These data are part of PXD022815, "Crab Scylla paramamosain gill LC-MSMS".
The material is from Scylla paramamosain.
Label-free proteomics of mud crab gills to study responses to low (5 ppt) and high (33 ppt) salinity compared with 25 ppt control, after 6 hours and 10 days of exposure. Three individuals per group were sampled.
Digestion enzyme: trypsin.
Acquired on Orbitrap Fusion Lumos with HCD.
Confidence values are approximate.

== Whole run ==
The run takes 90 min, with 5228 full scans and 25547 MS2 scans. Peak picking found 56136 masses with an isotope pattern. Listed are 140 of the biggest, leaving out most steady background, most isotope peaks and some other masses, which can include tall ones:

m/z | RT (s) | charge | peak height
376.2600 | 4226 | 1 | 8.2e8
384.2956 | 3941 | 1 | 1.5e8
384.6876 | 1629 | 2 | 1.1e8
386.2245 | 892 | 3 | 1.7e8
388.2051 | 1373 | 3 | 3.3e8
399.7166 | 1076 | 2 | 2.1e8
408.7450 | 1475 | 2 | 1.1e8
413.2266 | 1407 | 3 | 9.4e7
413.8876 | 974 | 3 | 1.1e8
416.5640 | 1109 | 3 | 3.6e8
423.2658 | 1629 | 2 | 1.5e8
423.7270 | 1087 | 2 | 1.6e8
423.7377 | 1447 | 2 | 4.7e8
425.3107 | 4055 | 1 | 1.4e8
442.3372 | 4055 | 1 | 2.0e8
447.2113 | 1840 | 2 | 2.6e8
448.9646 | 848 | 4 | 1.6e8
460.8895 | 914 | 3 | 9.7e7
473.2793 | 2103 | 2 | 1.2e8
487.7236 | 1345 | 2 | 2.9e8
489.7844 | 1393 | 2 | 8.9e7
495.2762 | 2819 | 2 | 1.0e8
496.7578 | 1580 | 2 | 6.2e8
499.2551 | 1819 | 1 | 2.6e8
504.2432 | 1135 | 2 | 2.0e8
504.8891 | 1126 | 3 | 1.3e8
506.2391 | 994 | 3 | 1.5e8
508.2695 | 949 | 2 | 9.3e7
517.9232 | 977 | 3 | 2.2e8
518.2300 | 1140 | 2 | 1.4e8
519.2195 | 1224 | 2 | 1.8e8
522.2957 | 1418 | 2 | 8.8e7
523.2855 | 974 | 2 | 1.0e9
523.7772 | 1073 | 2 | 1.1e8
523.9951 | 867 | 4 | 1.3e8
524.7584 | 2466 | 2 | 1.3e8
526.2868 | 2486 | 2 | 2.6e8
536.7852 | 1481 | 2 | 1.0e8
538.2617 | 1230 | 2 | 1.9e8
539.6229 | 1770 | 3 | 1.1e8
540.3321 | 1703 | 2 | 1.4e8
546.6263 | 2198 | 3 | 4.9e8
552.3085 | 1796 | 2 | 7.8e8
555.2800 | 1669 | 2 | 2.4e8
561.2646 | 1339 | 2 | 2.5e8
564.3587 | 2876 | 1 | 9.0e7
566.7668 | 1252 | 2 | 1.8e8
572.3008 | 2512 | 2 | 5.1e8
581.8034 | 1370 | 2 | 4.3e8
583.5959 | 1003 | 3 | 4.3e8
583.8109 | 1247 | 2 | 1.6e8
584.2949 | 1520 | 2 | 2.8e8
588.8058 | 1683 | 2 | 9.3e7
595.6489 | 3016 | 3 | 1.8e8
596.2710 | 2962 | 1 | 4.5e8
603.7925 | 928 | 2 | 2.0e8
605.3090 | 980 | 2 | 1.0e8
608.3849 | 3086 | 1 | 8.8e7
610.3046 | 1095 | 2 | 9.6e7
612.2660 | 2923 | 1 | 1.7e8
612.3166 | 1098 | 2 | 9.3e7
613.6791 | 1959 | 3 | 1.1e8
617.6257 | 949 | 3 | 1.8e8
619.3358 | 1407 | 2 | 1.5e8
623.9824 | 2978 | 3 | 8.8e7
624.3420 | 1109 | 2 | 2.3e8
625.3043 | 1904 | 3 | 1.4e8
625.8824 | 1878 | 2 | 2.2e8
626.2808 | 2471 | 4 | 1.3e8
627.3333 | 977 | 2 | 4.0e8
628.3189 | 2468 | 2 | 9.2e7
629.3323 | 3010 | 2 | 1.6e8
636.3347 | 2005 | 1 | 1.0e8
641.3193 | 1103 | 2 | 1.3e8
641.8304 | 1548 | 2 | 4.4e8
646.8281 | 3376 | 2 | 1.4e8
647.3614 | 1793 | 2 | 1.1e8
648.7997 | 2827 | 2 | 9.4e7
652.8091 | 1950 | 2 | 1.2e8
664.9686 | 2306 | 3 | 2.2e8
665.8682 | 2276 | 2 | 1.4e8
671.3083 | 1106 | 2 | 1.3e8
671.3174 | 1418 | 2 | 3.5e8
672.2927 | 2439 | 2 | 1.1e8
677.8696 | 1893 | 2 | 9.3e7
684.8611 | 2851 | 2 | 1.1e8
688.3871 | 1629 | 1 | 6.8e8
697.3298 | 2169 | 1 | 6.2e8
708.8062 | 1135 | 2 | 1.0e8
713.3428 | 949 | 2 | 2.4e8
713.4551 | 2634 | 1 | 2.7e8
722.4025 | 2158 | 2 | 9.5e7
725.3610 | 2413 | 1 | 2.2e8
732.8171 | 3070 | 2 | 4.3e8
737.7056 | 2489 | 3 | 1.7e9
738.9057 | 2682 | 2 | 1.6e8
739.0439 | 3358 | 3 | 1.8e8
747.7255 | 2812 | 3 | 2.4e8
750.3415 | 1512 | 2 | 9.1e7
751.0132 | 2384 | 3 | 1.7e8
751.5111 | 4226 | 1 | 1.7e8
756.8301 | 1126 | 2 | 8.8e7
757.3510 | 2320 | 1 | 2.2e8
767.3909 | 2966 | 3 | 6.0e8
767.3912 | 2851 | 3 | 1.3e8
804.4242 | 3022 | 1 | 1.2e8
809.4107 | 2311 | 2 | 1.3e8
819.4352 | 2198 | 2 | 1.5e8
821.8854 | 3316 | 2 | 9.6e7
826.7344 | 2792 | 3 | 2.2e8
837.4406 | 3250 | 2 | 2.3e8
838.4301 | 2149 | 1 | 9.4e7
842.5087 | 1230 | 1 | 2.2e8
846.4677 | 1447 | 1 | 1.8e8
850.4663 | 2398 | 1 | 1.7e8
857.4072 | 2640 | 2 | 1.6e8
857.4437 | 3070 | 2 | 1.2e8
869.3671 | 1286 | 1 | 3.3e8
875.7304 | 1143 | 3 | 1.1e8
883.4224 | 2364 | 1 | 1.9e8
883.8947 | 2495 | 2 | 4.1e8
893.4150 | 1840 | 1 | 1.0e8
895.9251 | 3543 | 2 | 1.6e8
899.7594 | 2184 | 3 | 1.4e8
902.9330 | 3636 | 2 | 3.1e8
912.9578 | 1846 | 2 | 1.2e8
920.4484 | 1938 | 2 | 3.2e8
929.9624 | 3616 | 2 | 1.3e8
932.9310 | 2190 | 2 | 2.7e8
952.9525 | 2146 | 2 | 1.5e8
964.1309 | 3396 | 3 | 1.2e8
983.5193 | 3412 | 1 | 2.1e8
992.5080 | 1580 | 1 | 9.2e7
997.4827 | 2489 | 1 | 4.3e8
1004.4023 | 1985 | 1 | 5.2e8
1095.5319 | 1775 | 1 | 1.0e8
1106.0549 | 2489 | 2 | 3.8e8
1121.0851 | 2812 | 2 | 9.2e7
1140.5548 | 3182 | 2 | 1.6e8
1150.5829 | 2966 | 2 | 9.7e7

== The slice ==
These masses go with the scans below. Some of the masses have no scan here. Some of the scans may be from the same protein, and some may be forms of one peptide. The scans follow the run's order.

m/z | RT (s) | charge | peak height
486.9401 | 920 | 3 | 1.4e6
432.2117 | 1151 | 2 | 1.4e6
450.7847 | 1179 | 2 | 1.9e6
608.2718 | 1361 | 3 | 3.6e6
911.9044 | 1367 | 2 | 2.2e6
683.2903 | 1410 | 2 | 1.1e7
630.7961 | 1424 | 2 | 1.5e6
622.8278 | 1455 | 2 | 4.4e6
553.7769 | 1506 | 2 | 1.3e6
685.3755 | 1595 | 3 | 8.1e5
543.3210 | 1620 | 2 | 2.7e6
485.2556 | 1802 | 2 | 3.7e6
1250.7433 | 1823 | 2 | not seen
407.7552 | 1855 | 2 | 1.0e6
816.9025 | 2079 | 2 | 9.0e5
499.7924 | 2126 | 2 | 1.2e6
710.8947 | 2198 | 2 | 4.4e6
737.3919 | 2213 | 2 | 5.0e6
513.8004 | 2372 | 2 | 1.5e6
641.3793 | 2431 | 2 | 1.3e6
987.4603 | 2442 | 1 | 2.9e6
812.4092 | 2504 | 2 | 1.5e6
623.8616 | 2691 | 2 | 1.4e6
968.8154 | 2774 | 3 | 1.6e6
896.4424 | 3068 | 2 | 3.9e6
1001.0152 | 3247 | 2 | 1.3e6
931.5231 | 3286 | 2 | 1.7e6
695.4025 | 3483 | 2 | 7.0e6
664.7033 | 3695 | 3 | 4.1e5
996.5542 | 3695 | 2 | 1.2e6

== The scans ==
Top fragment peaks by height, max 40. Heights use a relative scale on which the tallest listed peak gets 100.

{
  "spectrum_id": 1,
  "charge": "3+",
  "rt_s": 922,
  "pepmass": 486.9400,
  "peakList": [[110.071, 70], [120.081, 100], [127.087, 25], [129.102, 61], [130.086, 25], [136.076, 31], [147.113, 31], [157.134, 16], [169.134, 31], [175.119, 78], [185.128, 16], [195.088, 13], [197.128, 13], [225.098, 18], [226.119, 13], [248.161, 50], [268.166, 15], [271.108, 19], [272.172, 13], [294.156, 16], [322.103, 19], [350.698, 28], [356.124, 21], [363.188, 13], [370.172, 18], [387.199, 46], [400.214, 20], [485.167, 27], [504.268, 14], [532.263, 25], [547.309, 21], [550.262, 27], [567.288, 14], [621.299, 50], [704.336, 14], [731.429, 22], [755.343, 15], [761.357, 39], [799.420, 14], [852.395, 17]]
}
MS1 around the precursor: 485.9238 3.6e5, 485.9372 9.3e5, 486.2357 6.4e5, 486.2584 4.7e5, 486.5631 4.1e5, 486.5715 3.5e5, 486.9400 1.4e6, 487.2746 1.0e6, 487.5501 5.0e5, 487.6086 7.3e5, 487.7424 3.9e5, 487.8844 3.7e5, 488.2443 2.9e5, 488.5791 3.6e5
Top hit: IGHSHPVAIALDTK, probability 99%
Protein: Pyruvate kinase (O3P69_019659, A0AAW0SXD5)
Annotated peaks: 110.071 is immonium H, 129.102 is y1-H2O, 248.161 is y2, 147.113 is y1, 532.263 is b5, 130.086 is y1-NH3, 731.429 is y7, 547.309 is y5, 400.214 is b8^2, 268.166 is int(PVA), 504.268 is a5, 799.420 is b8, 363.188 is y3

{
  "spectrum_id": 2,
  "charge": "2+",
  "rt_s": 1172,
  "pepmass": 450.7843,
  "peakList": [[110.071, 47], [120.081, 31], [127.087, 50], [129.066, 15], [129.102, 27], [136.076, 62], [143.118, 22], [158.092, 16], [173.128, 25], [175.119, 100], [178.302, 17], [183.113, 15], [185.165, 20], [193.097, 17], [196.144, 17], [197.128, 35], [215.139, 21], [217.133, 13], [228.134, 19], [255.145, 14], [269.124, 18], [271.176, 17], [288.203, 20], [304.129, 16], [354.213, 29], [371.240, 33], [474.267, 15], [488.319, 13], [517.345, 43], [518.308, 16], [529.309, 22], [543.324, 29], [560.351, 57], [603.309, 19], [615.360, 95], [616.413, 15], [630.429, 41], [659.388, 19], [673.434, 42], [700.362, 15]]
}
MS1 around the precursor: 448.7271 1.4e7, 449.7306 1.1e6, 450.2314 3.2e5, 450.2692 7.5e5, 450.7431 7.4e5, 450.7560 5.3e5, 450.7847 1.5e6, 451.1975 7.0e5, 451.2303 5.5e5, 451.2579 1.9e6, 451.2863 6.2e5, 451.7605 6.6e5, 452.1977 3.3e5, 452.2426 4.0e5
Top hit: GAVITK[Carbamyl]IR, probability 90%
Protein: K Homology domain-containing protein (O3P69_014483, A0AAW0TCQ9)
Annotated peaks: 175.119 is y1, 560.351 is y4, 673.434 is y5, 543.324 is y4-NH3, 288.203 is y2, 228.134 is b3, 271.176 is y2-NH3, 158.092 is y1-NH3, 129.066 is b2

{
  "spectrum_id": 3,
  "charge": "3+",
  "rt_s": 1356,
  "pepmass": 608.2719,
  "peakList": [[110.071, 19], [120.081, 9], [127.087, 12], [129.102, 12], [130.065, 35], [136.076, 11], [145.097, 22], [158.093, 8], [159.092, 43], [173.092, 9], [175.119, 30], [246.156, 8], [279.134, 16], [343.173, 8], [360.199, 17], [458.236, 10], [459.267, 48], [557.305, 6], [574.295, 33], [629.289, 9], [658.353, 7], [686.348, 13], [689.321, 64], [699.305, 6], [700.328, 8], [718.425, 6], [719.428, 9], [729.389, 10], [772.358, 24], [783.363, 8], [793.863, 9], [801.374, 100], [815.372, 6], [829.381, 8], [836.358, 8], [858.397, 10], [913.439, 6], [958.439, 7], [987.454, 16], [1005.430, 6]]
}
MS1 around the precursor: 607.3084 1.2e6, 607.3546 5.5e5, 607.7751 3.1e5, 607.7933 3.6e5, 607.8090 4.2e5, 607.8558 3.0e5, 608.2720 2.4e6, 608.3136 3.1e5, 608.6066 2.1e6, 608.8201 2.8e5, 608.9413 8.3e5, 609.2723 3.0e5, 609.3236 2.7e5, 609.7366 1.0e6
Top hit: TAERVEDWM[Oxidation]DDVNAR, probability 99%
Protein: Pyruvate kinase (O3P69_019659, A0AAW0SXD5)
Annotated peaks: 801.374 is b7, 689.321 is y6, 459.267 is y4, 159.092 is immonium W, 574.295 is y5, 175.119 is y1, 772.358 is y7-CH4SO, 145.097 is a2, 360.199 is y3, 987.454 is b8, 279.134 is y5-NH3^2, 686.348 is b6, 458.236 is b4, 173.092 is b2, 246.156 is y2, 343.173 is y3-NH3, 836.358 is y7, 158.093 is y1-NH3, 783.363 is b7-H2O, 658.353 is a6, 958.439 is y8-CH4SO, 557.305 is b5

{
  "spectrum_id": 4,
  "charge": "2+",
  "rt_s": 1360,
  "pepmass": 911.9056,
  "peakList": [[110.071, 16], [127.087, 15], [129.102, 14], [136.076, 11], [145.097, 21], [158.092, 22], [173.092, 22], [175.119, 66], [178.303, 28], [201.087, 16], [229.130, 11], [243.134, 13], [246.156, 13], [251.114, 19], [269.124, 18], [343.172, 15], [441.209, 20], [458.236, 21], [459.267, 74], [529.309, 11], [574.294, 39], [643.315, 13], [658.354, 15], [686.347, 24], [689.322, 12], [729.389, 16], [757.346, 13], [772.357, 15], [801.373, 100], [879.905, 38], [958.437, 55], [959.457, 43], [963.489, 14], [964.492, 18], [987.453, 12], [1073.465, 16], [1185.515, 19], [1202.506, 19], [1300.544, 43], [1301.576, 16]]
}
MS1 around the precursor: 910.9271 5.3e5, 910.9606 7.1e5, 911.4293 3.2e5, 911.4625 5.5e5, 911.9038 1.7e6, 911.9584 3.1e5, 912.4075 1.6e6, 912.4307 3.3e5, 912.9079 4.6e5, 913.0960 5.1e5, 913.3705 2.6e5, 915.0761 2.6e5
Same neutral mass as scan 3, in a different charge state and at about the same time. Recurring here: scan 3's b6, b7, b8, y1, y2, y4, y5 and y6.
Top hit: TAERVEDWM[Oxidation]DDVNAR, probability 99%
Protein: Pyruvate kinase (O3P69_019659, A0AAW0SXD5)
Annotated peaks: 801.373 is b7, 459.267 is y4, 175.119 is y1, 958.437 is y8-CH4SO, 959.457 is a8, 1300.544 is b11-CH4SO, 574.294 is y5, 879.905 is precursor-CH4SO^2, 686.347 is b6, 158.092 is y1-NH3, 173.092 is b2, 145.097 is a2, 458.236 is b4, 441.209 is b4-NH3, 1185.515 is b10-CH4SO, 1202.506 is y10-CH4SO, 1073.465 is y9-CH4SO, 1301.576 is y11-CH4SO, 201.087 is int(AE), 772.357 is y7-CH4SO, 658.354 is a6, 343.172 is y3-NH3, 246.156 is y2, 987.453 is b8, 689.322 is y6, 229.130 is y2-NH3

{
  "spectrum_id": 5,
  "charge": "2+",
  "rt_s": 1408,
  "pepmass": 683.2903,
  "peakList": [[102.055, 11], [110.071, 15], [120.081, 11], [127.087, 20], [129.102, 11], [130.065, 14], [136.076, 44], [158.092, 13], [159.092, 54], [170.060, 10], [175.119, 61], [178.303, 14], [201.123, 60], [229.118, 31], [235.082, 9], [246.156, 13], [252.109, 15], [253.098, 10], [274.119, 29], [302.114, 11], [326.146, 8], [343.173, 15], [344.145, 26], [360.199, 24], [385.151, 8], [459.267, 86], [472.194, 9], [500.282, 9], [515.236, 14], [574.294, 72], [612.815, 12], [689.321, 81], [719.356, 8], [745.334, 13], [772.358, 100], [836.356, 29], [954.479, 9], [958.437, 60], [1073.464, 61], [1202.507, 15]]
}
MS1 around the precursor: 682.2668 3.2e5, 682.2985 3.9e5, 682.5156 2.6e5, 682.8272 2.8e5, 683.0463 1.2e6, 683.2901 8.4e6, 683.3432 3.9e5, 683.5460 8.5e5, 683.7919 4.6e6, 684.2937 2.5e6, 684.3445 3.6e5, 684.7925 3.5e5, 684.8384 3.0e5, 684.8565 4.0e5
Against scan 3, this peptide measures about 457.23 Da lighter. Shared peaks include that scan's y1, y2, y3, y4, y5, y6 and y7. Moved by the same mass: scan 3's b6 to 229.118 (b2 here), b7 to 344.145 (b3 here).
Top hit: VEDWM[Oxidation]DDVNAR, probability 99%
Protein: Pyruvate kinase (O3P69_019659, A0AAW0SXD5)
Annotated peaks: 772.358 is y7-CH4SO, 459.267 is y4, 689.321 is y6, 574.294 is y5, 175.119 is y1, 1073.464 is y9-CH4SO, 201.123 is a2, 958.437 is y8-CH4SO, 159.092 is immonium W, 229.118 is b2, 836.356 is y7, 274.119 is int(DW-CO), 344.145 is b3, 360.199 is y3, 343.173 is y3-NH3, 1202.507 is y10-CH4SO, 246.156 is y2, 158.092 is y1-NH3, 102.055 is immonium E, 302.114 is int(DW)

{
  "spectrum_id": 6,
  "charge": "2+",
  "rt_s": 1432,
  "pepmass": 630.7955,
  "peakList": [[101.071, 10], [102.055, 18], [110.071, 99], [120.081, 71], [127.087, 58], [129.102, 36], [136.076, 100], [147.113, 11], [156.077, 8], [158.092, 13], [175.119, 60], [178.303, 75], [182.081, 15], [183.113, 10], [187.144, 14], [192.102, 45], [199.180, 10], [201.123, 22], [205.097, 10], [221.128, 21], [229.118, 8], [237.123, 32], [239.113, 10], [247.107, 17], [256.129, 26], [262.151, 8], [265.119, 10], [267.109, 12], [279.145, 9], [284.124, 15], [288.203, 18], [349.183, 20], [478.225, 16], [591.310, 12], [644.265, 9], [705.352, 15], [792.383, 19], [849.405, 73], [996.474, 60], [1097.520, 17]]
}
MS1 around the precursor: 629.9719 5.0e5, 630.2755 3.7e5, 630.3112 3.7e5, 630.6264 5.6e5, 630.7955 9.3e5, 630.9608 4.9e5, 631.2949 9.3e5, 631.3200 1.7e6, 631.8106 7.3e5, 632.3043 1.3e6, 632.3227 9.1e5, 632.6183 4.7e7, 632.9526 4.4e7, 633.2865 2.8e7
Top hit: YTFGSNLESSR, probability 99%
Protein: Endothelin-converting enzyme 1 (O3P69_015381, A0AAW0T626)
Annotated peaks: 136.076 is immonium Y, 849.405 is y8, 120.081 is immonium F, 996.474 is y9, 175.119 is y1, 237.123 is a2, 349.183 is y3, 792.383 is y7, 102.055 is immonium E, 247.107 is b2-H2O, 1097.520 is y10, 478.225 is y4, 705.352 is y6, 158.092 is y1-NH3, 591.310 is y5, 265.119 is b2, 205.097 is int(FG), 262.151 is y2

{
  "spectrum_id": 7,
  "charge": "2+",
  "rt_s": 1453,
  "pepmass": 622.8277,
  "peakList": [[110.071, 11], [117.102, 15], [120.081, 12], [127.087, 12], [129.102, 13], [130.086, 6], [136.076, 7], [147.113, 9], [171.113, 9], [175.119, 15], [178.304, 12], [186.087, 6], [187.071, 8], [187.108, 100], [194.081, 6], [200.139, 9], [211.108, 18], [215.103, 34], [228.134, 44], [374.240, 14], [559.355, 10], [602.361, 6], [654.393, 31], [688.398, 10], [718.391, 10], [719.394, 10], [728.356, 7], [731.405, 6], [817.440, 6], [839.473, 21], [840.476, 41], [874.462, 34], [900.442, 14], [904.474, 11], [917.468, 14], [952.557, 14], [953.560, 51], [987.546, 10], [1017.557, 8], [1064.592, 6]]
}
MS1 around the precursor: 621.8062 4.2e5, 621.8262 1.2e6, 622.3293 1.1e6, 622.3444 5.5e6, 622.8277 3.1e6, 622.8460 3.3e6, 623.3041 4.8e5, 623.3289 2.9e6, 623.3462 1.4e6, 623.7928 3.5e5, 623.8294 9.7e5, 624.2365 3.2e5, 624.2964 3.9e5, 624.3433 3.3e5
Top hit: DVLGEEGK[Carbamyl]NIK, probability 75%
Protein: Pyruvate kinase (O3P69_019659, A0AAW0SXD5), if the peptide is right
Annotated peaks: 187.108 is a2, 215.103 is b2, 900.442 is y8-NH3, 917.468 is y8, 374.240 is y3, 129.102 is y1-H2O, 147.113 is y1, 731.405 is y6, 130.086 is y1-NH3, 602.361 is y5

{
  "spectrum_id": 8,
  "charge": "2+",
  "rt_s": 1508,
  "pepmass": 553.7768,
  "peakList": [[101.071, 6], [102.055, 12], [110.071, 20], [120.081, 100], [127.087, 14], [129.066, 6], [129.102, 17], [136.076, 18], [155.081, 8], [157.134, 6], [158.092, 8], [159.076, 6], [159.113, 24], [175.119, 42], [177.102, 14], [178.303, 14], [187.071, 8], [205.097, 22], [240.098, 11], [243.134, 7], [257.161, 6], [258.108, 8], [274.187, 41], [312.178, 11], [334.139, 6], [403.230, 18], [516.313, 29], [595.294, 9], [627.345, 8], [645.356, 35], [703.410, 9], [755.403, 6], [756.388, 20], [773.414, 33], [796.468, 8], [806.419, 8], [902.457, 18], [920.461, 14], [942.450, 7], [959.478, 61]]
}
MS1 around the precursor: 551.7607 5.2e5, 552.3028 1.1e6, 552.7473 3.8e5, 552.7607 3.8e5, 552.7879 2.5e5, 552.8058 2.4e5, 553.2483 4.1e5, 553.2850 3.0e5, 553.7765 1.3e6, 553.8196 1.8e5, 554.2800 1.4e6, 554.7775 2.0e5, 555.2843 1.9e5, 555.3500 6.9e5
Top hit: FGEQELEVR, probability 99%
Protein: Persulfide dioxygenase ETHE1, mitochondrial (O3P69_005751, A0AAW0UA82)
Annotated peaks: 120.081 is immonium F, 959.478 is y8, 175.119 is y1, 274.187 is y2, 645.356 is y5, 773.414 is y6, 516.313 is y4, 205.097 is b2, 756.388 is y6-NH3, 902.457 is y7, 403.230 is y3, 177.102 is a2, 102.055 is immonium E, 240.098 is int(EQ-H2O), 187.071 is int(GE), 258.108 is int(EQ), 158.092 is y1-NH3, 627.345 is y5-H2O, 942.450 is y8-NH3, 243.134 is int(EL), 257.161 is y2-NH3, 334.139 is b3, 159.076 is int(GE-CO), 755.403 is y6-H2O, 101.071 is immonium Q

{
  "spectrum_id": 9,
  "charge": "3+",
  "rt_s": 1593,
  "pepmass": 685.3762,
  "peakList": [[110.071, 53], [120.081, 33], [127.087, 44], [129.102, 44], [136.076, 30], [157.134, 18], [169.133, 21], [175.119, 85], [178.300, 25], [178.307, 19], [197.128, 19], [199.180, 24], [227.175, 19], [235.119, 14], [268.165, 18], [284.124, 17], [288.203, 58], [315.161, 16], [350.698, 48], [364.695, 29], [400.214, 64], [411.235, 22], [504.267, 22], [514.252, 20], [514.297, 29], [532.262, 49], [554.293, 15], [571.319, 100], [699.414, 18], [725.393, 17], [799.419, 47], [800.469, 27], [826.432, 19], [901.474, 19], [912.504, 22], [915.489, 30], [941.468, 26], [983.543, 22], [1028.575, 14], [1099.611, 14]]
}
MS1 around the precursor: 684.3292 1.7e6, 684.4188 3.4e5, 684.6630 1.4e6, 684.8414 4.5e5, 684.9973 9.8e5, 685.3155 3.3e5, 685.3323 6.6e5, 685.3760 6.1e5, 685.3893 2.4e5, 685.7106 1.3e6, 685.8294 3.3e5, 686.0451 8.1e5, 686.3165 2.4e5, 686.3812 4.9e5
Top hit: no reliable match

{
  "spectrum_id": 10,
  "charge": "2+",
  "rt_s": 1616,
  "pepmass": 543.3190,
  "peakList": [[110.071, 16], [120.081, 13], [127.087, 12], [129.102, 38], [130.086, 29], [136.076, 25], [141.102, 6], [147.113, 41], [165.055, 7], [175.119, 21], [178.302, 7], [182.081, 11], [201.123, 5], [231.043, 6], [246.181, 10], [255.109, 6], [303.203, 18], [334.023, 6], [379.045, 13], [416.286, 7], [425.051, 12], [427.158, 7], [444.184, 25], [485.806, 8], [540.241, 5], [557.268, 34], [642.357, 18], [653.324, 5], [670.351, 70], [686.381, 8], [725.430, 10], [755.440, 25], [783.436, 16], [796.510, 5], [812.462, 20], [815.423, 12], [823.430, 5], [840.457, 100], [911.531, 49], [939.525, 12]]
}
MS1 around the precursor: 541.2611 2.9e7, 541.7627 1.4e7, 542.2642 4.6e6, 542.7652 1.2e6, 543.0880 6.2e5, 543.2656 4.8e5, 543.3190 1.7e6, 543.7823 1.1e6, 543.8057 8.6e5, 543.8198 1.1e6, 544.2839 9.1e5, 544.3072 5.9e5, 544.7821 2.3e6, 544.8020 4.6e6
Top hit: DRGDLLLGVK, probability 99%
Protein: Pyruvate kinase (O3P69_019659, A0AAW0SXD5)
Annotated peaks: 840.457 is b8, 670.351 is b6, 911.531 is a9, 147.113 is y1, 129.102 is y1-H2O, 557.268 is b5, 130.086 is y1-NH3, 444.184 is b4, 755.440 is a7, 812.462 is a8, 303.203 is y3, 642.357 is a6, 783.436 is b7, 939.525 is b9, 246.181 is y2, 485.806 is y9^2, 416.286 is y4, 427.158 is b4-NH3, 255.109 is b2-NH3, 540.241 is b5-NH3, 653.324 is b6-NH3, 823.430 is b8-NH3

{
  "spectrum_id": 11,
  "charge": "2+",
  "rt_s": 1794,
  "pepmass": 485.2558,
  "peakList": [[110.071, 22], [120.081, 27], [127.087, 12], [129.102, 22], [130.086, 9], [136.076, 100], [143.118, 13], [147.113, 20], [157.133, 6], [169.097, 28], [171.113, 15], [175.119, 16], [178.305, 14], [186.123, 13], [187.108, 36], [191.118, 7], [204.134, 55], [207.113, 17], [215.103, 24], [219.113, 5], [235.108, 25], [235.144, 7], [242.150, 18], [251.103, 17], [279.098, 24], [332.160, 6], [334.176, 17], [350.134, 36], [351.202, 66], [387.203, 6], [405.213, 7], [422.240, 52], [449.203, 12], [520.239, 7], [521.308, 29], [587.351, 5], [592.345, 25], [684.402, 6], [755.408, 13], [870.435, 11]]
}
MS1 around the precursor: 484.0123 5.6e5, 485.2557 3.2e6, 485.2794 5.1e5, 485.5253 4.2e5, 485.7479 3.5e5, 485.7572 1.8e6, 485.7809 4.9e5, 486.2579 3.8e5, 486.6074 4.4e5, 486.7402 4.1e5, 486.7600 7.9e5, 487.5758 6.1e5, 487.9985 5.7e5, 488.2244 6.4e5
Top hit: VDYAVAFGK, probability 99%
Protein: Pyruvate kinase (O3P69_019659, A0AAW0SXD5)
Annotated peaks: 136.076 is immonium Y, 351.202 is y3, 204.134 is y2, 422.240 is y4, 350.134 is int(DYA), 187.108 is a2, 521.308 is y5, 120.081 is immonium F, 235.108 is int(YA), 592.345 is y6, 215.103 is b2, 279.098 is int(DY), 129.102 is y1-H2O, 147.113 is y1, 242.150 is int(AVA), 207.113 is int(YA-CO), 251.103 is int(DY-CO), 334.176 is y3-NH3, 171.113 is int(AV), 143.118 is int(AV-CO), 755.408 is y7, 186.123 is y2-H2O, 449.203 is b4, 870.435 is y8, 130.086 is y1-NH3, 191.118 is int(AF-CO), 405.213 is y4-NH3, 219.113 is int(AF)

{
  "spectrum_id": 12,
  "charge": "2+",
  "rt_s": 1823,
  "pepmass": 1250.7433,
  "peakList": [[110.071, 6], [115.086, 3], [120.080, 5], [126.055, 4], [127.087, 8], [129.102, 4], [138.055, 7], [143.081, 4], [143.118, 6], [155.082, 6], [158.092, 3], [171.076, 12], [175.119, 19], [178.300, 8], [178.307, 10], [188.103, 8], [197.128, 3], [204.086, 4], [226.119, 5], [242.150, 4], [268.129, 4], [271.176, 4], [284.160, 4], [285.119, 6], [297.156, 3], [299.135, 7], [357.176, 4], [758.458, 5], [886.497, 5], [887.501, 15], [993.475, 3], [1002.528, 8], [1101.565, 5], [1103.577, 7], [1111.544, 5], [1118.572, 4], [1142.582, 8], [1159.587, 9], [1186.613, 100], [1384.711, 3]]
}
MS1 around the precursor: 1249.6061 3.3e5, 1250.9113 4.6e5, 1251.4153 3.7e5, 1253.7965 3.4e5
Top hit: no peptide assigned

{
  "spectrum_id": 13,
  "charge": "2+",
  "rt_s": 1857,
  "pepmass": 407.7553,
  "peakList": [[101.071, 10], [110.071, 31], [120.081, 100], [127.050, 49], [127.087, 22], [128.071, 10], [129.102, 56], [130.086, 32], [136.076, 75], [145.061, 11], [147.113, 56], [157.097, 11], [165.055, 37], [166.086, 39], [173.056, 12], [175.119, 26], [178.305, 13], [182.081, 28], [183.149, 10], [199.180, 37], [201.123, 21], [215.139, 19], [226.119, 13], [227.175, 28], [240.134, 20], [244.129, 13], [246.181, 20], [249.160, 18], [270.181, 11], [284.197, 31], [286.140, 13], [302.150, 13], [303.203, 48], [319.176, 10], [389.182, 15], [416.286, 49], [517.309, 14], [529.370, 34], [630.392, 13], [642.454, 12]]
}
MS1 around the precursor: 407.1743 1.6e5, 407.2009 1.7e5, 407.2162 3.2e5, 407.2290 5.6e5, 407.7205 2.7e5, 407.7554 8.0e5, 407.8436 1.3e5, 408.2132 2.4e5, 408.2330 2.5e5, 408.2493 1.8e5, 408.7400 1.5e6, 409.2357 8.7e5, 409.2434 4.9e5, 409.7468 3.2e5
Compared with scan 10, this peptide measures about 271.13 Da lighter. The peaks in common include scan 10's y1, y2, y3 and y4. Moved by the same mass: scan 10's b4 to 173.056 (b2 here), b5 to 286.140 (b3 here).
Top hit: GDLLLGVK, probability 99%
Protein: Pyruvate kinase (O3P69_019659, A0AAW0SXD5)
Annotated peaks: 129.102 is y1-H2O, 147.113 is y1, 416.286 is y4, 303.203 is y3, 529.370 is y5, 130.086 is y1-NH3, 284.197 is int(LLG), 246.181 is y2, 286.140 is b3, 642.454 is y6, 173.056 is b2, 145.061 is a2, 270.181 is int(LGV)

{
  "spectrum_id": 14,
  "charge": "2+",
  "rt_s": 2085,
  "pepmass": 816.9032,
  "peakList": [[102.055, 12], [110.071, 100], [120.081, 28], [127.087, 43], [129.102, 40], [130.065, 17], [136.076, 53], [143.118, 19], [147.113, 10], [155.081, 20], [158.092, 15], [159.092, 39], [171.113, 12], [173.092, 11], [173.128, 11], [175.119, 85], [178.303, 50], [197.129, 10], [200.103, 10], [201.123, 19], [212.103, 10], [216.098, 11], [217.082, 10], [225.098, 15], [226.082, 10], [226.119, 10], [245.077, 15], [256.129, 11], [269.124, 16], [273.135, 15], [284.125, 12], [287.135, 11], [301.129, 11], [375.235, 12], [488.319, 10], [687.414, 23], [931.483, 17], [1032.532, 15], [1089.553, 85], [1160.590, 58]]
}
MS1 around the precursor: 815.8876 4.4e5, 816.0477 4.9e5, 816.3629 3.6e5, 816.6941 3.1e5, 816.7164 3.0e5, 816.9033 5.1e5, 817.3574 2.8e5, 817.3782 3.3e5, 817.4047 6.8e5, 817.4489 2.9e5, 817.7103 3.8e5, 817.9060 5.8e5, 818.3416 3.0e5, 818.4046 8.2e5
Top hit: ATNWAGTDEAQISLR, probability 99%
Protein: Ig-like domain-containing protein (O3P69_003643, A0AAW0UIV5)
Annotated peaks: 1089.553 is y10, 175.119 is y1, 1160.590 is y11, 159.092 is immonium W, 687.414 is y6, 155.081 is b2-H2O, 201.123 is int(IS), 931.483 is y8, 269.124 is b3-H2O, 245.077 is int(DE), 1032.532 is y9, 158.092 is y1-NH3, 273.135 is int(NW-CO), 375.235 is y3, 102.055 is immonium E, 173.128 is int(IS-CO), 216.098 is int(TN), 287.135 is b3, 173.092 is b2, 301.129 is int(NW), 200.103 is int(AQ), 217.082 is int(TD), 488.319 is y4

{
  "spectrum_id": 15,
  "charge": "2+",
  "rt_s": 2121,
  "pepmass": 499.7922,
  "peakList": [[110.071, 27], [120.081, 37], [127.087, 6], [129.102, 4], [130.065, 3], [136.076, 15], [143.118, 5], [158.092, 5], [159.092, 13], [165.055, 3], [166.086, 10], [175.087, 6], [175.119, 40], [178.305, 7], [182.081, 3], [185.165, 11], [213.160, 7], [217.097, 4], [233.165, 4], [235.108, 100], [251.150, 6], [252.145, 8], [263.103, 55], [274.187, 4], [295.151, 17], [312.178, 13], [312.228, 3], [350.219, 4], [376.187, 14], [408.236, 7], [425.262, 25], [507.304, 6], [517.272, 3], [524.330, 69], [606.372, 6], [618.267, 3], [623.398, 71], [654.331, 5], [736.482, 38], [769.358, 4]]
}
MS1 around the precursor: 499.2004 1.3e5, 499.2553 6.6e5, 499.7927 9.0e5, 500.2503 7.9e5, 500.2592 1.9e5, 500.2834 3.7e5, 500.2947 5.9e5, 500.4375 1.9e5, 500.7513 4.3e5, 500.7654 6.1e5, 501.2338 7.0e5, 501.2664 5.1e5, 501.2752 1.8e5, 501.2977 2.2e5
Top hit: DFLVVIHR, probability 99%
Protein: Ig-like domain-containing protein (O3P69_003643, A0AAW0UIV5)
Annotated peaks: 235.108 is a2, 623.398 is y5, 524.330 is y4, 263.103 is b2, 175.119 is y1, 736.482 is y6, 120.081 is immonium F, 110.071 is immonium H, 425.262 is y3, 295.151 is y2-NH3, 376.187 is b3, 312.178 is y2, 185.165 is int(LV-CO), 408.236 is y3-NH3, 213.160 is int(LV), 251.150 is int(IH), 507.304 is y4-NH3, 606.372 is y5-NH3, 158.092 is y1-NH3, 350.219 is int(VIH), 312.228 is int(LVV)

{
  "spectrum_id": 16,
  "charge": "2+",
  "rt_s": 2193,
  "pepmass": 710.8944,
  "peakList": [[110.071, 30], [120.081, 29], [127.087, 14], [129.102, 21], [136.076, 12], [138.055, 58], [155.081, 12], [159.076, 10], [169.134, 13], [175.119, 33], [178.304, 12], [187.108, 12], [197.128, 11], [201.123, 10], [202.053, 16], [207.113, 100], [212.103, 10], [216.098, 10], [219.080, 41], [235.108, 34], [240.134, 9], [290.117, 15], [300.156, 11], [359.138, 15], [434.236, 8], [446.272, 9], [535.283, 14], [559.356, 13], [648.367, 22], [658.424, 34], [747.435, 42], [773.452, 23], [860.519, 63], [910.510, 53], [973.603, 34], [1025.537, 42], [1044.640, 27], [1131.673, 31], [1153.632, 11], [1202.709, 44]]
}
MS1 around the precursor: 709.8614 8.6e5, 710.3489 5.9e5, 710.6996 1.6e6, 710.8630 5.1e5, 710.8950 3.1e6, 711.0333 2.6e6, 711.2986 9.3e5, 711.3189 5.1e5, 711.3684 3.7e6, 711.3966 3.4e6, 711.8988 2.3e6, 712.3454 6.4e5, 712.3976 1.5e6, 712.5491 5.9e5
Top hit: AM[Oxidation]ASAIIVITTTGR, probability 99%
Protein: Pyruvate kinase (O3P69_019659, A0AAW0SXD5)
Annotated peaks: 860.519 is y8, 1202.709 is y12, 747.435 is y7, 219.080 is b2, 973.603 is y9, 175.119 is y1, 1131.673 is y11, 1044.640 is y10, 648.367 is y6, 290.117 is b3, 359.138 is b4-H2O, 535.283 is y5, 155.081 is b2-CH4SO, 434.236 is y4

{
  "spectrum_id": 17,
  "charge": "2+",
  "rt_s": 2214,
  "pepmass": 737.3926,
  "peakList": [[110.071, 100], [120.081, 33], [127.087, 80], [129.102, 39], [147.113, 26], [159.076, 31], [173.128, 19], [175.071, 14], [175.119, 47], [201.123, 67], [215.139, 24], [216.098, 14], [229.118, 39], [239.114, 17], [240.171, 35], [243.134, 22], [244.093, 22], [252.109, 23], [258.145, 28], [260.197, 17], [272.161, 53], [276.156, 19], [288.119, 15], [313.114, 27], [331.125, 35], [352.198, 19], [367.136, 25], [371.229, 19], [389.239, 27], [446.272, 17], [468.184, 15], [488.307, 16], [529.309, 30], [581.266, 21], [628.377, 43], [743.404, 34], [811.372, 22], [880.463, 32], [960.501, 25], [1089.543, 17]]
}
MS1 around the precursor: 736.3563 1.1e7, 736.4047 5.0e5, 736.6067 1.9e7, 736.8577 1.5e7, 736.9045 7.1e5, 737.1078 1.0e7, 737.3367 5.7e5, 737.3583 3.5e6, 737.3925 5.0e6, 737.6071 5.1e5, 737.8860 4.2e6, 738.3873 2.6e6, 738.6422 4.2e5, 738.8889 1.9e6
Top hit: TGLLEGGASAEVELK, probability 99%
Protein: Pyruvate kinase (O3P69_019659, A0AAW0SXD5)
Annotated peaks: 272.161 is b3, 129.102 is y1-H2O, 159.076 is b2, 389.239 is y3, 147.113 is y1, 960.501 is y10, 371.229 is y3-H2O, 1089.543 is y11, 260.197 is y2, 488.307 is y4

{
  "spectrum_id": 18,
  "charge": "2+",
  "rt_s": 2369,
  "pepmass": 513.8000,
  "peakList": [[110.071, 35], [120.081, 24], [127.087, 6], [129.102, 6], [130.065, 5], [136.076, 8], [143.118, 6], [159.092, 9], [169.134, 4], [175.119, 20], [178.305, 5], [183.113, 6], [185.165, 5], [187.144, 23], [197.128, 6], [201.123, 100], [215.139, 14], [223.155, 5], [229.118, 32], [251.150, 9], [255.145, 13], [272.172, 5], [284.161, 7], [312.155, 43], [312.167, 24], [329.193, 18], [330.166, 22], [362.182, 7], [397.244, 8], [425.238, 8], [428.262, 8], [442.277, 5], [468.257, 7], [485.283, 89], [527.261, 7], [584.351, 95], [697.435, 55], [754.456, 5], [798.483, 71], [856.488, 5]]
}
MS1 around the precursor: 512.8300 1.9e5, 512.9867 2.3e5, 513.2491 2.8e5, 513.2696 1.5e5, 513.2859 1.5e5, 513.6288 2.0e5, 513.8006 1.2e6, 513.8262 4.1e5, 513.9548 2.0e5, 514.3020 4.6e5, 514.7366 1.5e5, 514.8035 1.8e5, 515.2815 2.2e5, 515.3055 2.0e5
Top hit: DLTLVGVGPR, probability 99%
Protein: Ig-like domain-containing protein (O3P69_003643, A0AAW0UIV5)
Annotated peaks: 201.123 is a2, 584.351 is y6, 485.283 is y5, 798.483 is y8, 697.435 is y7, 312.155 is b3-H2O, 229.118 is b2, 312.167 is y3-NH3, 187.144 is int(LT-CO), 330.166 is b3, 175.119 is y1, 329.193 is y3, 215.139 is int(LT), 255.145 is y2-NH3, 428.262 is y4, 425.238 is b4-H2O, 468.257 is y5-NH3, 197.128 is int(LT-H2O), 272.172 is y2

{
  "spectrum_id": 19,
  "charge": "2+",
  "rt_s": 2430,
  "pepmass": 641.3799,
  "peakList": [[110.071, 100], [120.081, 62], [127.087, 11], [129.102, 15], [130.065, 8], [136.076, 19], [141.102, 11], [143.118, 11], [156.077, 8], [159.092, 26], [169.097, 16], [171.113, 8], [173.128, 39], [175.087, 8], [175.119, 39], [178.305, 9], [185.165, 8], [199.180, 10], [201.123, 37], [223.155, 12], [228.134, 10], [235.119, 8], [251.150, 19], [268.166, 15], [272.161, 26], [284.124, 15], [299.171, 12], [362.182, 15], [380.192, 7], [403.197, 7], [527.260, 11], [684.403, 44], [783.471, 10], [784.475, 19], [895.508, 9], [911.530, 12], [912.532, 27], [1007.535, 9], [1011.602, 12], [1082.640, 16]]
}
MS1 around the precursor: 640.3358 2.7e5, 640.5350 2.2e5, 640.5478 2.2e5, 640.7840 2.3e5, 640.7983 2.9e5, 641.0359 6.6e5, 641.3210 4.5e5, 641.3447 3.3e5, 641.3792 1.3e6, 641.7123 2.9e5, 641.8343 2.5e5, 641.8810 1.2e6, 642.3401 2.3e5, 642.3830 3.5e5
Top hit: SIAVQVPAVIER, probability 99%
Protein: Ig-like domain-containing protein (O3P69_003643, A0AAW0UIV5)
Annotated peaks: 684.403 is y6, 175.119 is y1, 173.128 is a2, 201.123 is b2, 272.161 is b3, 268.166 is int(VPA), 299.171 is int(AVQ), 911.530 is y8, 783.471 is y7

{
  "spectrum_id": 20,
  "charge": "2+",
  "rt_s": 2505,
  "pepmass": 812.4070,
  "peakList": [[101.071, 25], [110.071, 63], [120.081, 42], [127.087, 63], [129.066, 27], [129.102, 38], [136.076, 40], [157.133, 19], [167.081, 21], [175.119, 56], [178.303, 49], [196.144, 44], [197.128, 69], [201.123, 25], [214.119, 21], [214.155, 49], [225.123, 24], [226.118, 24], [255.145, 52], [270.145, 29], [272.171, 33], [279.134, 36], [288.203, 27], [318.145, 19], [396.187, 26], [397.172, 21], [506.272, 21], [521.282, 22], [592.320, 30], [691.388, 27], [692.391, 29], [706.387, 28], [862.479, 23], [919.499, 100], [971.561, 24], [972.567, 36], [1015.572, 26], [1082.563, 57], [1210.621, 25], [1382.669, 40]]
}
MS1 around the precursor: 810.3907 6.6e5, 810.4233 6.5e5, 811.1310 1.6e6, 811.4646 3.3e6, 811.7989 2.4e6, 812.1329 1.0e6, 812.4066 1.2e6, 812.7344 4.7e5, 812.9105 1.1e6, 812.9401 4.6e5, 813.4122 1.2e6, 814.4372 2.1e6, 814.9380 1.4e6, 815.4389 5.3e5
Top hit: QIGDQYGGVTVSFPR, probability 99%
Protein: K Homology domain-containing protein (O3P69_014483, A0AAW0TCQ9)
Annotated peaks: 919.499 is y9, 1082.563 is y10, 175.119 is y1, 255.145 is y2-NH3, 214.155 is a2, 120.081 is immonium F, 136.076 is immonium Y, 1382.669 is y13, 272.171 is y2, 706.387 is y6, 396.187 is b4-H2O, 1210.621 is y11, 101.071 is a1, 201.123 is int(VT), 225.123 is b2-NH3, 862.479 is y8, 397.172 is b4-NH3, 214.119 is int(GGV), 506.272 is y4

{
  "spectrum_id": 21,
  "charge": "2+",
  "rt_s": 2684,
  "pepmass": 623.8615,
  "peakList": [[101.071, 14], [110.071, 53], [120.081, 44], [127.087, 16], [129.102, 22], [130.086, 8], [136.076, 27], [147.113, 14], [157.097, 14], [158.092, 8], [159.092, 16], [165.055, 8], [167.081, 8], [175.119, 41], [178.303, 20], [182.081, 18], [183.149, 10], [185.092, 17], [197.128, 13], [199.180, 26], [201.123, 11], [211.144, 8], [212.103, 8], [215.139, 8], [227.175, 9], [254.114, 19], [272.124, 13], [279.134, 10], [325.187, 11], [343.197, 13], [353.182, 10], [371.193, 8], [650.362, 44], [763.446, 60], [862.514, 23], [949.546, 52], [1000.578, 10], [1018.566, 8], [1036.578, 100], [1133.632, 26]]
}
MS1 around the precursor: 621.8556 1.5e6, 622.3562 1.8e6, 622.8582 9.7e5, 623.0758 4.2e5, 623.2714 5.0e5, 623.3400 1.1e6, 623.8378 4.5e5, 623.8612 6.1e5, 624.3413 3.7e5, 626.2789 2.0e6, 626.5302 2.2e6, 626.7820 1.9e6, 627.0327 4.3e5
Top hit: IPSSVITQVFR, probability 99%
Protein: K Homology domain-containing protein (O3P69_014483, A0AAW0TCQ9)
Annotated peaks: 1036.578 is y9, 763.446 is y6, 949.546 is y8, 650.362 is y5, 120.081 is immonium F, 175.119 is y1, 1133.632 is y10, 862.514 is y7, 254.114 is int(PSS-H2O), 185.092 is int(PS), 101.071 is immonium Q, 157.097 is int(PS-CO), 272.124 is int(PSS), 343.197 is int(ITQ), 197.128 is int(IT-H2O), 325.187 is int(ITQ-H2O), 183.149 is a2, 371.193 is int(PSSV), 1018.566 is y9-H2O, 158.092 is y1-NH3, 167.081 is int(PS-H2O), 215.139 is int(IT), 211.144 is b2

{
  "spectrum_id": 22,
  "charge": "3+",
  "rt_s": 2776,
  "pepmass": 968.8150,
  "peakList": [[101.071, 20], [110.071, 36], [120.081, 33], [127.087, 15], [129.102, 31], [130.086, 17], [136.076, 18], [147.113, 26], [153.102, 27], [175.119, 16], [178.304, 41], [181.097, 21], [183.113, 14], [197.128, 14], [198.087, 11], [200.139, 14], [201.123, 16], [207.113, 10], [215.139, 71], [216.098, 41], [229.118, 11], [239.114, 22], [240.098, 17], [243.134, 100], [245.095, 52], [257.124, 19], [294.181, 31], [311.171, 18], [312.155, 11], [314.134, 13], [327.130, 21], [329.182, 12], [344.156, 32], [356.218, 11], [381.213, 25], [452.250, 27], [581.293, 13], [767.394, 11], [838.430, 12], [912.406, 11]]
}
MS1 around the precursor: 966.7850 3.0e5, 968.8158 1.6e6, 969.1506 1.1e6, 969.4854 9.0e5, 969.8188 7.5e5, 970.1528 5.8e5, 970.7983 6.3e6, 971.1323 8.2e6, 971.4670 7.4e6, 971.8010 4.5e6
Top hit: IELSQQVPM[Oxidation]PTDSTHTTAIASVEASFK, probability 80%
Protein: Pyruvate kinase (O3P69_019659, A0AAW0SXD5), if the peptide is right
Annotated peaks: 243.134 is b2, 215.139 is a2, 245.095 is int(PM[Oxidation]), 216.098 is int(SQ), 110.071 is immonium H, 120.081 is immonium F, 344.156 is int(SQQ), 129.102 is y1-H2O, 294.181 is y2, 452.250 is y4, 147.113 is y1, 381.213 is y3, 239.114 is int(TH), 101.071 is immonium Q, 257.124 is int(QQ), 311.171 is int(LSQ-H2O), 130.086 is y1-NH3, 201.123 is int(LS), 183.113 is int(LS-H2O), 197.128 is int(VP), 581.293 is y5, 314.134 is int(PTD), 838.430 is y8, 329.182 is int(LSQ), 356.218 is b3, 198.087 is int(SQ-H2O), 229.118 is int(VE), 767.394 is y7

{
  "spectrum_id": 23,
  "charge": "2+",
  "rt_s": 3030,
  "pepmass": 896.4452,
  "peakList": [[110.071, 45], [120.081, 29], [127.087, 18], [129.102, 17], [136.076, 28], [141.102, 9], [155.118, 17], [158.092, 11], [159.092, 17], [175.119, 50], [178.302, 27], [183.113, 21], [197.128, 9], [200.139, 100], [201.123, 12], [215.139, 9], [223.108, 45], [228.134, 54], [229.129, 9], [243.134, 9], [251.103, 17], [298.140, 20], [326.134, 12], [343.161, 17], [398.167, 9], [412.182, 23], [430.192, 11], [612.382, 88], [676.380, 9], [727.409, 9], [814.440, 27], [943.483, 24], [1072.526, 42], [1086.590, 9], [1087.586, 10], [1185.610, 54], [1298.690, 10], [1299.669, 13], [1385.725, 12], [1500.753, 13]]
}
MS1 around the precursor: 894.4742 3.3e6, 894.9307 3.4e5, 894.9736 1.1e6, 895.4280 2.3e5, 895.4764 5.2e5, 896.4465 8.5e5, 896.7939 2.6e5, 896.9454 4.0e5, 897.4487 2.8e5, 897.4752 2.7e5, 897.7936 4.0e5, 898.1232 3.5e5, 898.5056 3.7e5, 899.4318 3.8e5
Top hit: NIDSIIEESDGIM[Oxidation]IAR, probability 90%
Protein: Pyruvate kinase (O3P69_019659, A0AAW0SXD5)
Annotated peaks: 200.139 is a2, 612.382 is y6-CH4SO, 1185.610 is y11-CH4SO, 228.134 is b2, 175.119 is y1, 1072.526 is y10-CH4SO, 814.440 is y8-CH4SO, 943.483 is y9-CH4SO, 412.182 is b4-H2O, 343.161 is b3, 1500.753 is y14-CH4SO, 1385.725 is y13-CH4SO, 326.134 is b3-NH3, 430.192 is b4, 158.092 is y1-NH3, 1298.690 is y12-CH4SO, 229.129 is y2-NH3, 727.409 is y7-CH4SO, 676.380 is y6

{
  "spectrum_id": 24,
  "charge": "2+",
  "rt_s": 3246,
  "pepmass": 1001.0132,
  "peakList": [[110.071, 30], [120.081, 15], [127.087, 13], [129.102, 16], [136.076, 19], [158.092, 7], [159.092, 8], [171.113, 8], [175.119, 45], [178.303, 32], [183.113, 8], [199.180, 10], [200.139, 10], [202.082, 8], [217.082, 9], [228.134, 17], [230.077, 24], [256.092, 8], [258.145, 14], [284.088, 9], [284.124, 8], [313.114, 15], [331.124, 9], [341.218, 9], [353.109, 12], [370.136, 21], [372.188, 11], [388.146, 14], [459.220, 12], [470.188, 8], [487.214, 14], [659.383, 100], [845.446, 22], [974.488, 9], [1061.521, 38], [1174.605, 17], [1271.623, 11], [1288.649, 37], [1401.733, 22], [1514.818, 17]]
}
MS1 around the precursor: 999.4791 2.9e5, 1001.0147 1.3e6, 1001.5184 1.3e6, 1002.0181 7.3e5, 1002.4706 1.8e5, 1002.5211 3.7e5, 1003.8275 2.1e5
Top hit: NDTGVLINISEADGSNLIR, probability 99%
Protein: K Homology domain-containing protein (O3P69_014483, A0AAW0TCQ9)
Annotated peaks: 659.383 is y6, 175.119 is y1, 1061.521 is y10, 1288.649 is y12, 230.077 is b2, 845.446 is y8, 1401.733 is y13, 370.136 is b4-H2O, 1514.818 is y14, 228.134 is int(IN), 1174.605 is y11, 313.114 is b3-H2O, 258.145 is int(TGV), 388.146 is b4, 487.214 is b5, 459.220 is a5, 372.188 is int(GSNL), 1271.623 is y12-NH3, 200.139 is int(IN-CO), 974.488 is y9, 341.218 is int(LIN), 217.082 is int(DT), 331.124 is b3, 202.082 is a2, 470.188 is b5-NH3, 158.092 is y1-NH3

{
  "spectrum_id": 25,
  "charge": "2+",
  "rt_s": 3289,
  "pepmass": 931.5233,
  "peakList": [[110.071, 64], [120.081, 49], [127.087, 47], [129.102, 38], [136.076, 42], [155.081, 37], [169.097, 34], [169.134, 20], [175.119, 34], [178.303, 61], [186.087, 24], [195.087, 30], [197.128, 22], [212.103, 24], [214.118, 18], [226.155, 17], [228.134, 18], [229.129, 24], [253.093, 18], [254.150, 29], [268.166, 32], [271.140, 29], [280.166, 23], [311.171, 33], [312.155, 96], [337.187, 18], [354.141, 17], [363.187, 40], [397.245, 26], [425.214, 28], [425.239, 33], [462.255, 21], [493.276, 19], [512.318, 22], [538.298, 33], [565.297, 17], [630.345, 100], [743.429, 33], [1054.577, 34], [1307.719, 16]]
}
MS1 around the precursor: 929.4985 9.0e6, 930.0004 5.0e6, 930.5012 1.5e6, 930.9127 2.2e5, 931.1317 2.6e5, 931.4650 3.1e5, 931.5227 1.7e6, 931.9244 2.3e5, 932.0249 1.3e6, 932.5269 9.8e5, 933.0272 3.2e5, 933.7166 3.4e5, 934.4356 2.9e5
Top hit: K[Carbamyl]GVNLPGVPVDLPAVSEK, probability 40%
Protein: Pyruvate kinase (O3P69_019659, A0AAW0SXD5), if the peptide is right
Annotated peaks: 630.345 is y6, 312.155 is int(PVD), 363.187 is y3, 129.102 is y1-H2O, 1054.577 is y10, 425.239 is int(PVDL), 743.429 is y7, 538.298 is b5-NH3, 311.171 is b3-NH3, 268.166 is int(LPG), 254.150 is int(PGV), 271.140 is int(GVN), 425.214 is b4-NH3, 229.129 is b2, 212.103 is b2-NH3, 462.255 is y4, 565.297 is int(PGVPVD), 1307.719 is y13

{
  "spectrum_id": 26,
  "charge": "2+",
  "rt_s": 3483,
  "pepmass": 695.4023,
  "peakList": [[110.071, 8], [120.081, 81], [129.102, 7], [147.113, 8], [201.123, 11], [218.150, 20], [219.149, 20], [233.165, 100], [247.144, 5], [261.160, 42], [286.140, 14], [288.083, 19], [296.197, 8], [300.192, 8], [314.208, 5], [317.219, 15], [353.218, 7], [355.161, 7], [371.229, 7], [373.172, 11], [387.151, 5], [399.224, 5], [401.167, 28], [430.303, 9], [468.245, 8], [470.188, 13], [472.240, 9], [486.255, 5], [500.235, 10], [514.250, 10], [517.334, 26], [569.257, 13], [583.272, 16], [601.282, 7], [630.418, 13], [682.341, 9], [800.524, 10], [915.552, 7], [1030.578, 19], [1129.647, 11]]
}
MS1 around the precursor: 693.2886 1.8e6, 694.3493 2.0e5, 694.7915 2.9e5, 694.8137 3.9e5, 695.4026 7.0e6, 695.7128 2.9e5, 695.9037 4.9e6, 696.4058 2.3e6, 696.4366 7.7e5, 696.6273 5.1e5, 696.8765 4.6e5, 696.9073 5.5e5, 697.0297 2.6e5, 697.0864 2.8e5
Top hit: IFVDDGLISLVAK, probability 99%
Protein: Pyruvate kinase (O3P69_019659, A0AAW0SXD5)
Annotated peaks: 233.165 is a2, 120.081 is immonium F, 261.160 is b2, 401.167 is int(DDGL), 517.334 is y5, 219.149 is int(FV-CO), 218.150 is y2, 1030.578 is y10, 288.083 is int(DDG), 317.219 is y3, 286.140 is int(DGL), 630.418 is y6, 1129.647 is y11, 201.123 is y2-NH3, 800.524 is y8, 430.303 is y4, 296.197 is int(LIS-H2O), 300.192 is y3-NH3, 147.113 is y1, 371.229 is int(GLIS), 915.552 is y9, 129.102 is y1-H2O, 387.151 is int(VDDG), 247.144 is int(FV), 399.224 is int(DGLI), 314.208 is int(LIS)

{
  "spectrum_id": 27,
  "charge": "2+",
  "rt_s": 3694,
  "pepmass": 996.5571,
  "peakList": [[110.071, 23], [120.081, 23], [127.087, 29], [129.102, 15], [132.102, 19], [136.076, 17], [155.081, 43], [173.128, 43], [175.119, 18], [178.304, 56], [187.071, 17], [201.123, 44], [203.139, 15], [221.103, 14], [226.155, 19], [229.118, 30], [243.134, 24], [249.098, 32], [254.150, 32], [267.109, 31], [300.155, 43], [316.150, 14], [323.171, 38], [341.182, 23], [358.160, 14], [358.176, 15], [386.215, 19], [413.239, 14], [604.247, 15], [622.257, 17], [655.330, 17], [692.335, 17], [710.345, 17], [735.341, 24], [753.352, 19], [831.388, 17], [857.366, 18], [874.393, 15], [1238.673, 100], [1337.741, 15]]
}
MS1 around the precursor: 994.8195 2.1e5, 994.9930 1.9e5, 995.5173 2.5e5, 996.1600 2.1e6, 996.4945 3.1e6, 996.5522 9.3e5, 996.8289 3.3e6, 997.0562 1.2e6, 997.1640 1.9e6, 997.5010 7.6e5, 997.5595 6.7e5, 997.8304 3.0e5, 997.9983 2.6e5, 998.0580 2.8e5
Top hit: DALLELVPVTVEEVVPNR, probability 90%
Protein: K Homology domain-containing protein (O3P69_014483, A0AAW0TCQ9)
Annotated peaks: 1238.673 is y11, 300.155 is b3, 386.215 is y3, 175.119 is y1, 655.330 is int(PVTVEE), 187.071 is b2, 1337.741 is y12, 413.239 is b4, 358.160 is int(VEE)

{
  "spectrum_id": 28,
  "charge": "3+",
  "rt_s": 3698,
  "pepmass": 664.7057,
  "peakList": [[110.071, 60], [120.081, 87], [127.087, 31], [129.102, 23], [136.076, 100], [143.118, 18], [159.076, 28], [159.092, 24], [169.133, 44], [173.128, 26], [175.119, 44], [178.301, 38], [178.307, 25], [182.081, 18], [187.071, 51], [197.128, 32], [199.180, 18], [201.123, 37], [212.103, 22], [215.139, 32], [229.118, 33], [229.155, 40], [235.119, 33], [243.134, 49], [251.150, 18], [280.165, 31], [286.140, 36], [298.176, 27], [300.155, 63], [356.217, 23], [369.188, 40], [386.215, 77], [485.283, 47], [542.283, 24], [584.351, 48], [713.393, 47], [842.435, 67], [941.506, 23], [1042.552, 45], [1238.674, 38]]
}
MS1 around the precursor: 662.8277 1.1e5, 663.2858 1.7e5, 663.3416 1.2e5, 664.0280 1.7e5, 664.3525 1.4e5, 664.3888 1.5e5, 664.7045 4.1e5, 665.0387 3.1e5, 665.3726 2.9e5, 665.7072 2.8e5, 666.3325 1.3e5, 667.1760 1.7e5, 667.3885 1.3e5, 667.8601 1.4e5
Same neutral mass as scan 27, in a different charge state and at about the same time. The peaks in common include that scan's b2, b3, y1, y3 and y11.
Top hit: DALLELVPVTVEEVVPNR, probability 99%
Protein: K Homology domain-containing protein (O3P69_014483, A0AAW0TCQ9)
Annotated peaks: 386.215 is y3, 842.435 is y7, 300.155 is b3, 187.071 is b2, 243.134 is int(LE), 584.351 is y5, 713.393 is y6, 485.283 is y4, 1042.552 is y9, 169.133 is int(VP-CO), 175.119 is y1, 369.188 is y3-NH3, 1238.674 is y11, 201.123 is int(VT), 229.118 is int(VE), 197.128 is int(VP), 215.139 is int(LE-CO), 280.165 is int(PVT-H2O), 159.076 is a2, 298.176 is int(PVT), 173.128 is int(VT-CO), 542.283 is b5, 941.506 is y8, 356.217 is int(LLE), 212.103 is int(PN)

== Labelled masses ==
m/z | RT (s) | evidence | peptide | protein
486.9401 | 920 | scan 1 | IGHSHPVAIALDTK | Pyruvate kinase (A0AAW0SXD5)
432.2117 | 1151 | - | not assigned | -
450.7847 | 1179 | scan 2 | GAVITK[Carbamyl]IR | K Homology domain-containing protein (A0AAW0TCQ9)
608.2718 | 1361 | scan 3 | TAERVEDWM[Oxidation]DDVNAR | Pyruvate kinase (A0AAW0SXD5)
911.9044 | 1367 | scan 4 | TAERVEDWM[Oxidation]DDVNAR | Pyruvate kinase (A0AAW0SXD5)
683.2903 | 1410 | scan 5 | VEDWM[Oxidation]DDVNAR | Pyruvate kinase (A0AAW0SXD5)
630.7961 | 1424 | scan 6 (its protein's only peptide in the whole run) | YTFGSNLESSR | Endothelin-converting enzyme 1 (A0AAW0T626) (rests on one peptide)
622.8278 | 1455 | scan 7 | DVLGEEGK[Carbamyl]NIK (uncertain) | Pyruvate kinase (A0AAW0SXD5), if the peptide is right
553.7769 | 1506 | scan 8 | FGEQELEVR | Persulfide dioxygenase ETHE1, mitochondrial (A0AAW0UA82)
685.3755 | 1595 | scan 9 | not assigned | -
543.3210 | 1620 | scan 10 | DRGDLLLGVK | Pyruvate kinase (A0AAW0SXD5)
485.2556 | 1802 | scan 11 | VDYAVAFGK | Pyruvate kinase (A0AAW0SXD5)
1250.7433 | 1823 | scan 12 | not assigned | -
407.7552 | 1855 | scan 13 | GDLLLGVK | Pyruvate kinase (A0AAW0SXD5)
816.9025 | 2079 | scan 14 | ATNWAGTDEAQISLR | Ig-like domain-containing protein (A0AAW0UIV5)
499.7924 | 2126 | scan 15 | DFLVVIHR | Ig-like domain-containing protein (A0AAW0UIV5)
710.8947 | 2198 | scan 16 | AM[Oxidation]ASAIIVITTTGR | Pyruvate kinase (A0AAW0SXD5)
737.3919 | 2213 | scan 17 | TGLLEGGASAEVELK | Pyruvate kinase (A0AAW0SXD5)
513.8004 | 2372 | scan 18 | DLTLVGVGPR | Ig-like domain-containing protein (A0AAW0UIV5)
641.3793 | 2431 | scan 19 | SIAVQVPAVIER | Ig-like domain-containing protein (A0AAW0UIV5)
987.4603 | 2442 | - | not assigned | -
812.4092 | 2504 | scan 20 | QIGDQYGGVTVSFPR | K Homology domain-containing protein (A0AAW0TCQ9)
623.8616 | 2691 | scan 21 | IPSSVITQVFR | K Homology domain-containing protein (A0AAW0TCQ9)
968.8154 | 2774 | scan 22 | IELSQQVPM[Oxidation]PTDSTHTTAIASVEASFK (uncertain) | Pyruvate kinase (A0AAW0SXD5), if the peptide is right
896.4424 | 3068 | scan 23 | NIDSIIEESDGIM[Oxidation]IAR | Pyruvate kinase (A0AAW0SXD5)
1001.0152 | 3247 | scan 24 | NDTGVLINISEADGSNLIR | K Homology domain-containing protein (A0AAW0TCQ9)
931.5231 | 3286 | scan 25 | K[Carbamyl]GVNLPGVPVDLPAVSEK (only a guess) | Pyruvate kinase (A0AAW0SXD5), if the peptide is right
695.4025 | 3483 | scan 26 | IFVDDGLISLVAK | Pyruvate kinase (A0AAW0SXD5)
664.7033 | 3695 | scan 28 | DALLELVPVTVEEVVPNR | K Homology domain-containing protein (A0AAW0TCQ9)
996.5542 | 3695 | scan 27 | DALLELVPVTVEEVVPNR | K Homology domain-containing protein (A0AAW0TCQ9)

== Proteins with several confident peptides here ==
- Scans 1, 3, 4, 5, 10, 11, 13, 16, 17, 23 and 26: 10 peptides of Pyruvate kinase (O3P69_019659, A0AAW0SXD5). These scans cover residues 96-109, 115-129, 168-180, 219-228, 273-288, 407-420 and 459-482 of its 515 residues. Scans 7, 22 and 25 may belong here too.
- Scans 2, 20, 21, 24, 27 and 28: 5 peptides of K Homology domain-containing protein (O3P69_014483, A0AAW0TCQ9). These scans cover residues 147-157, 540-558, 905-919, 1036-1053 and 1143-1150 of its 1354 residues.
- Scans 14, 15, 18 and 19: 4 peptides of Ig-like domain-containing protein (O3P69_003643, A0AAW0UIV5). These scans cover residues 23-37, 1807-1814, 1903-1914 and 2287-2296 of its 2621 residues.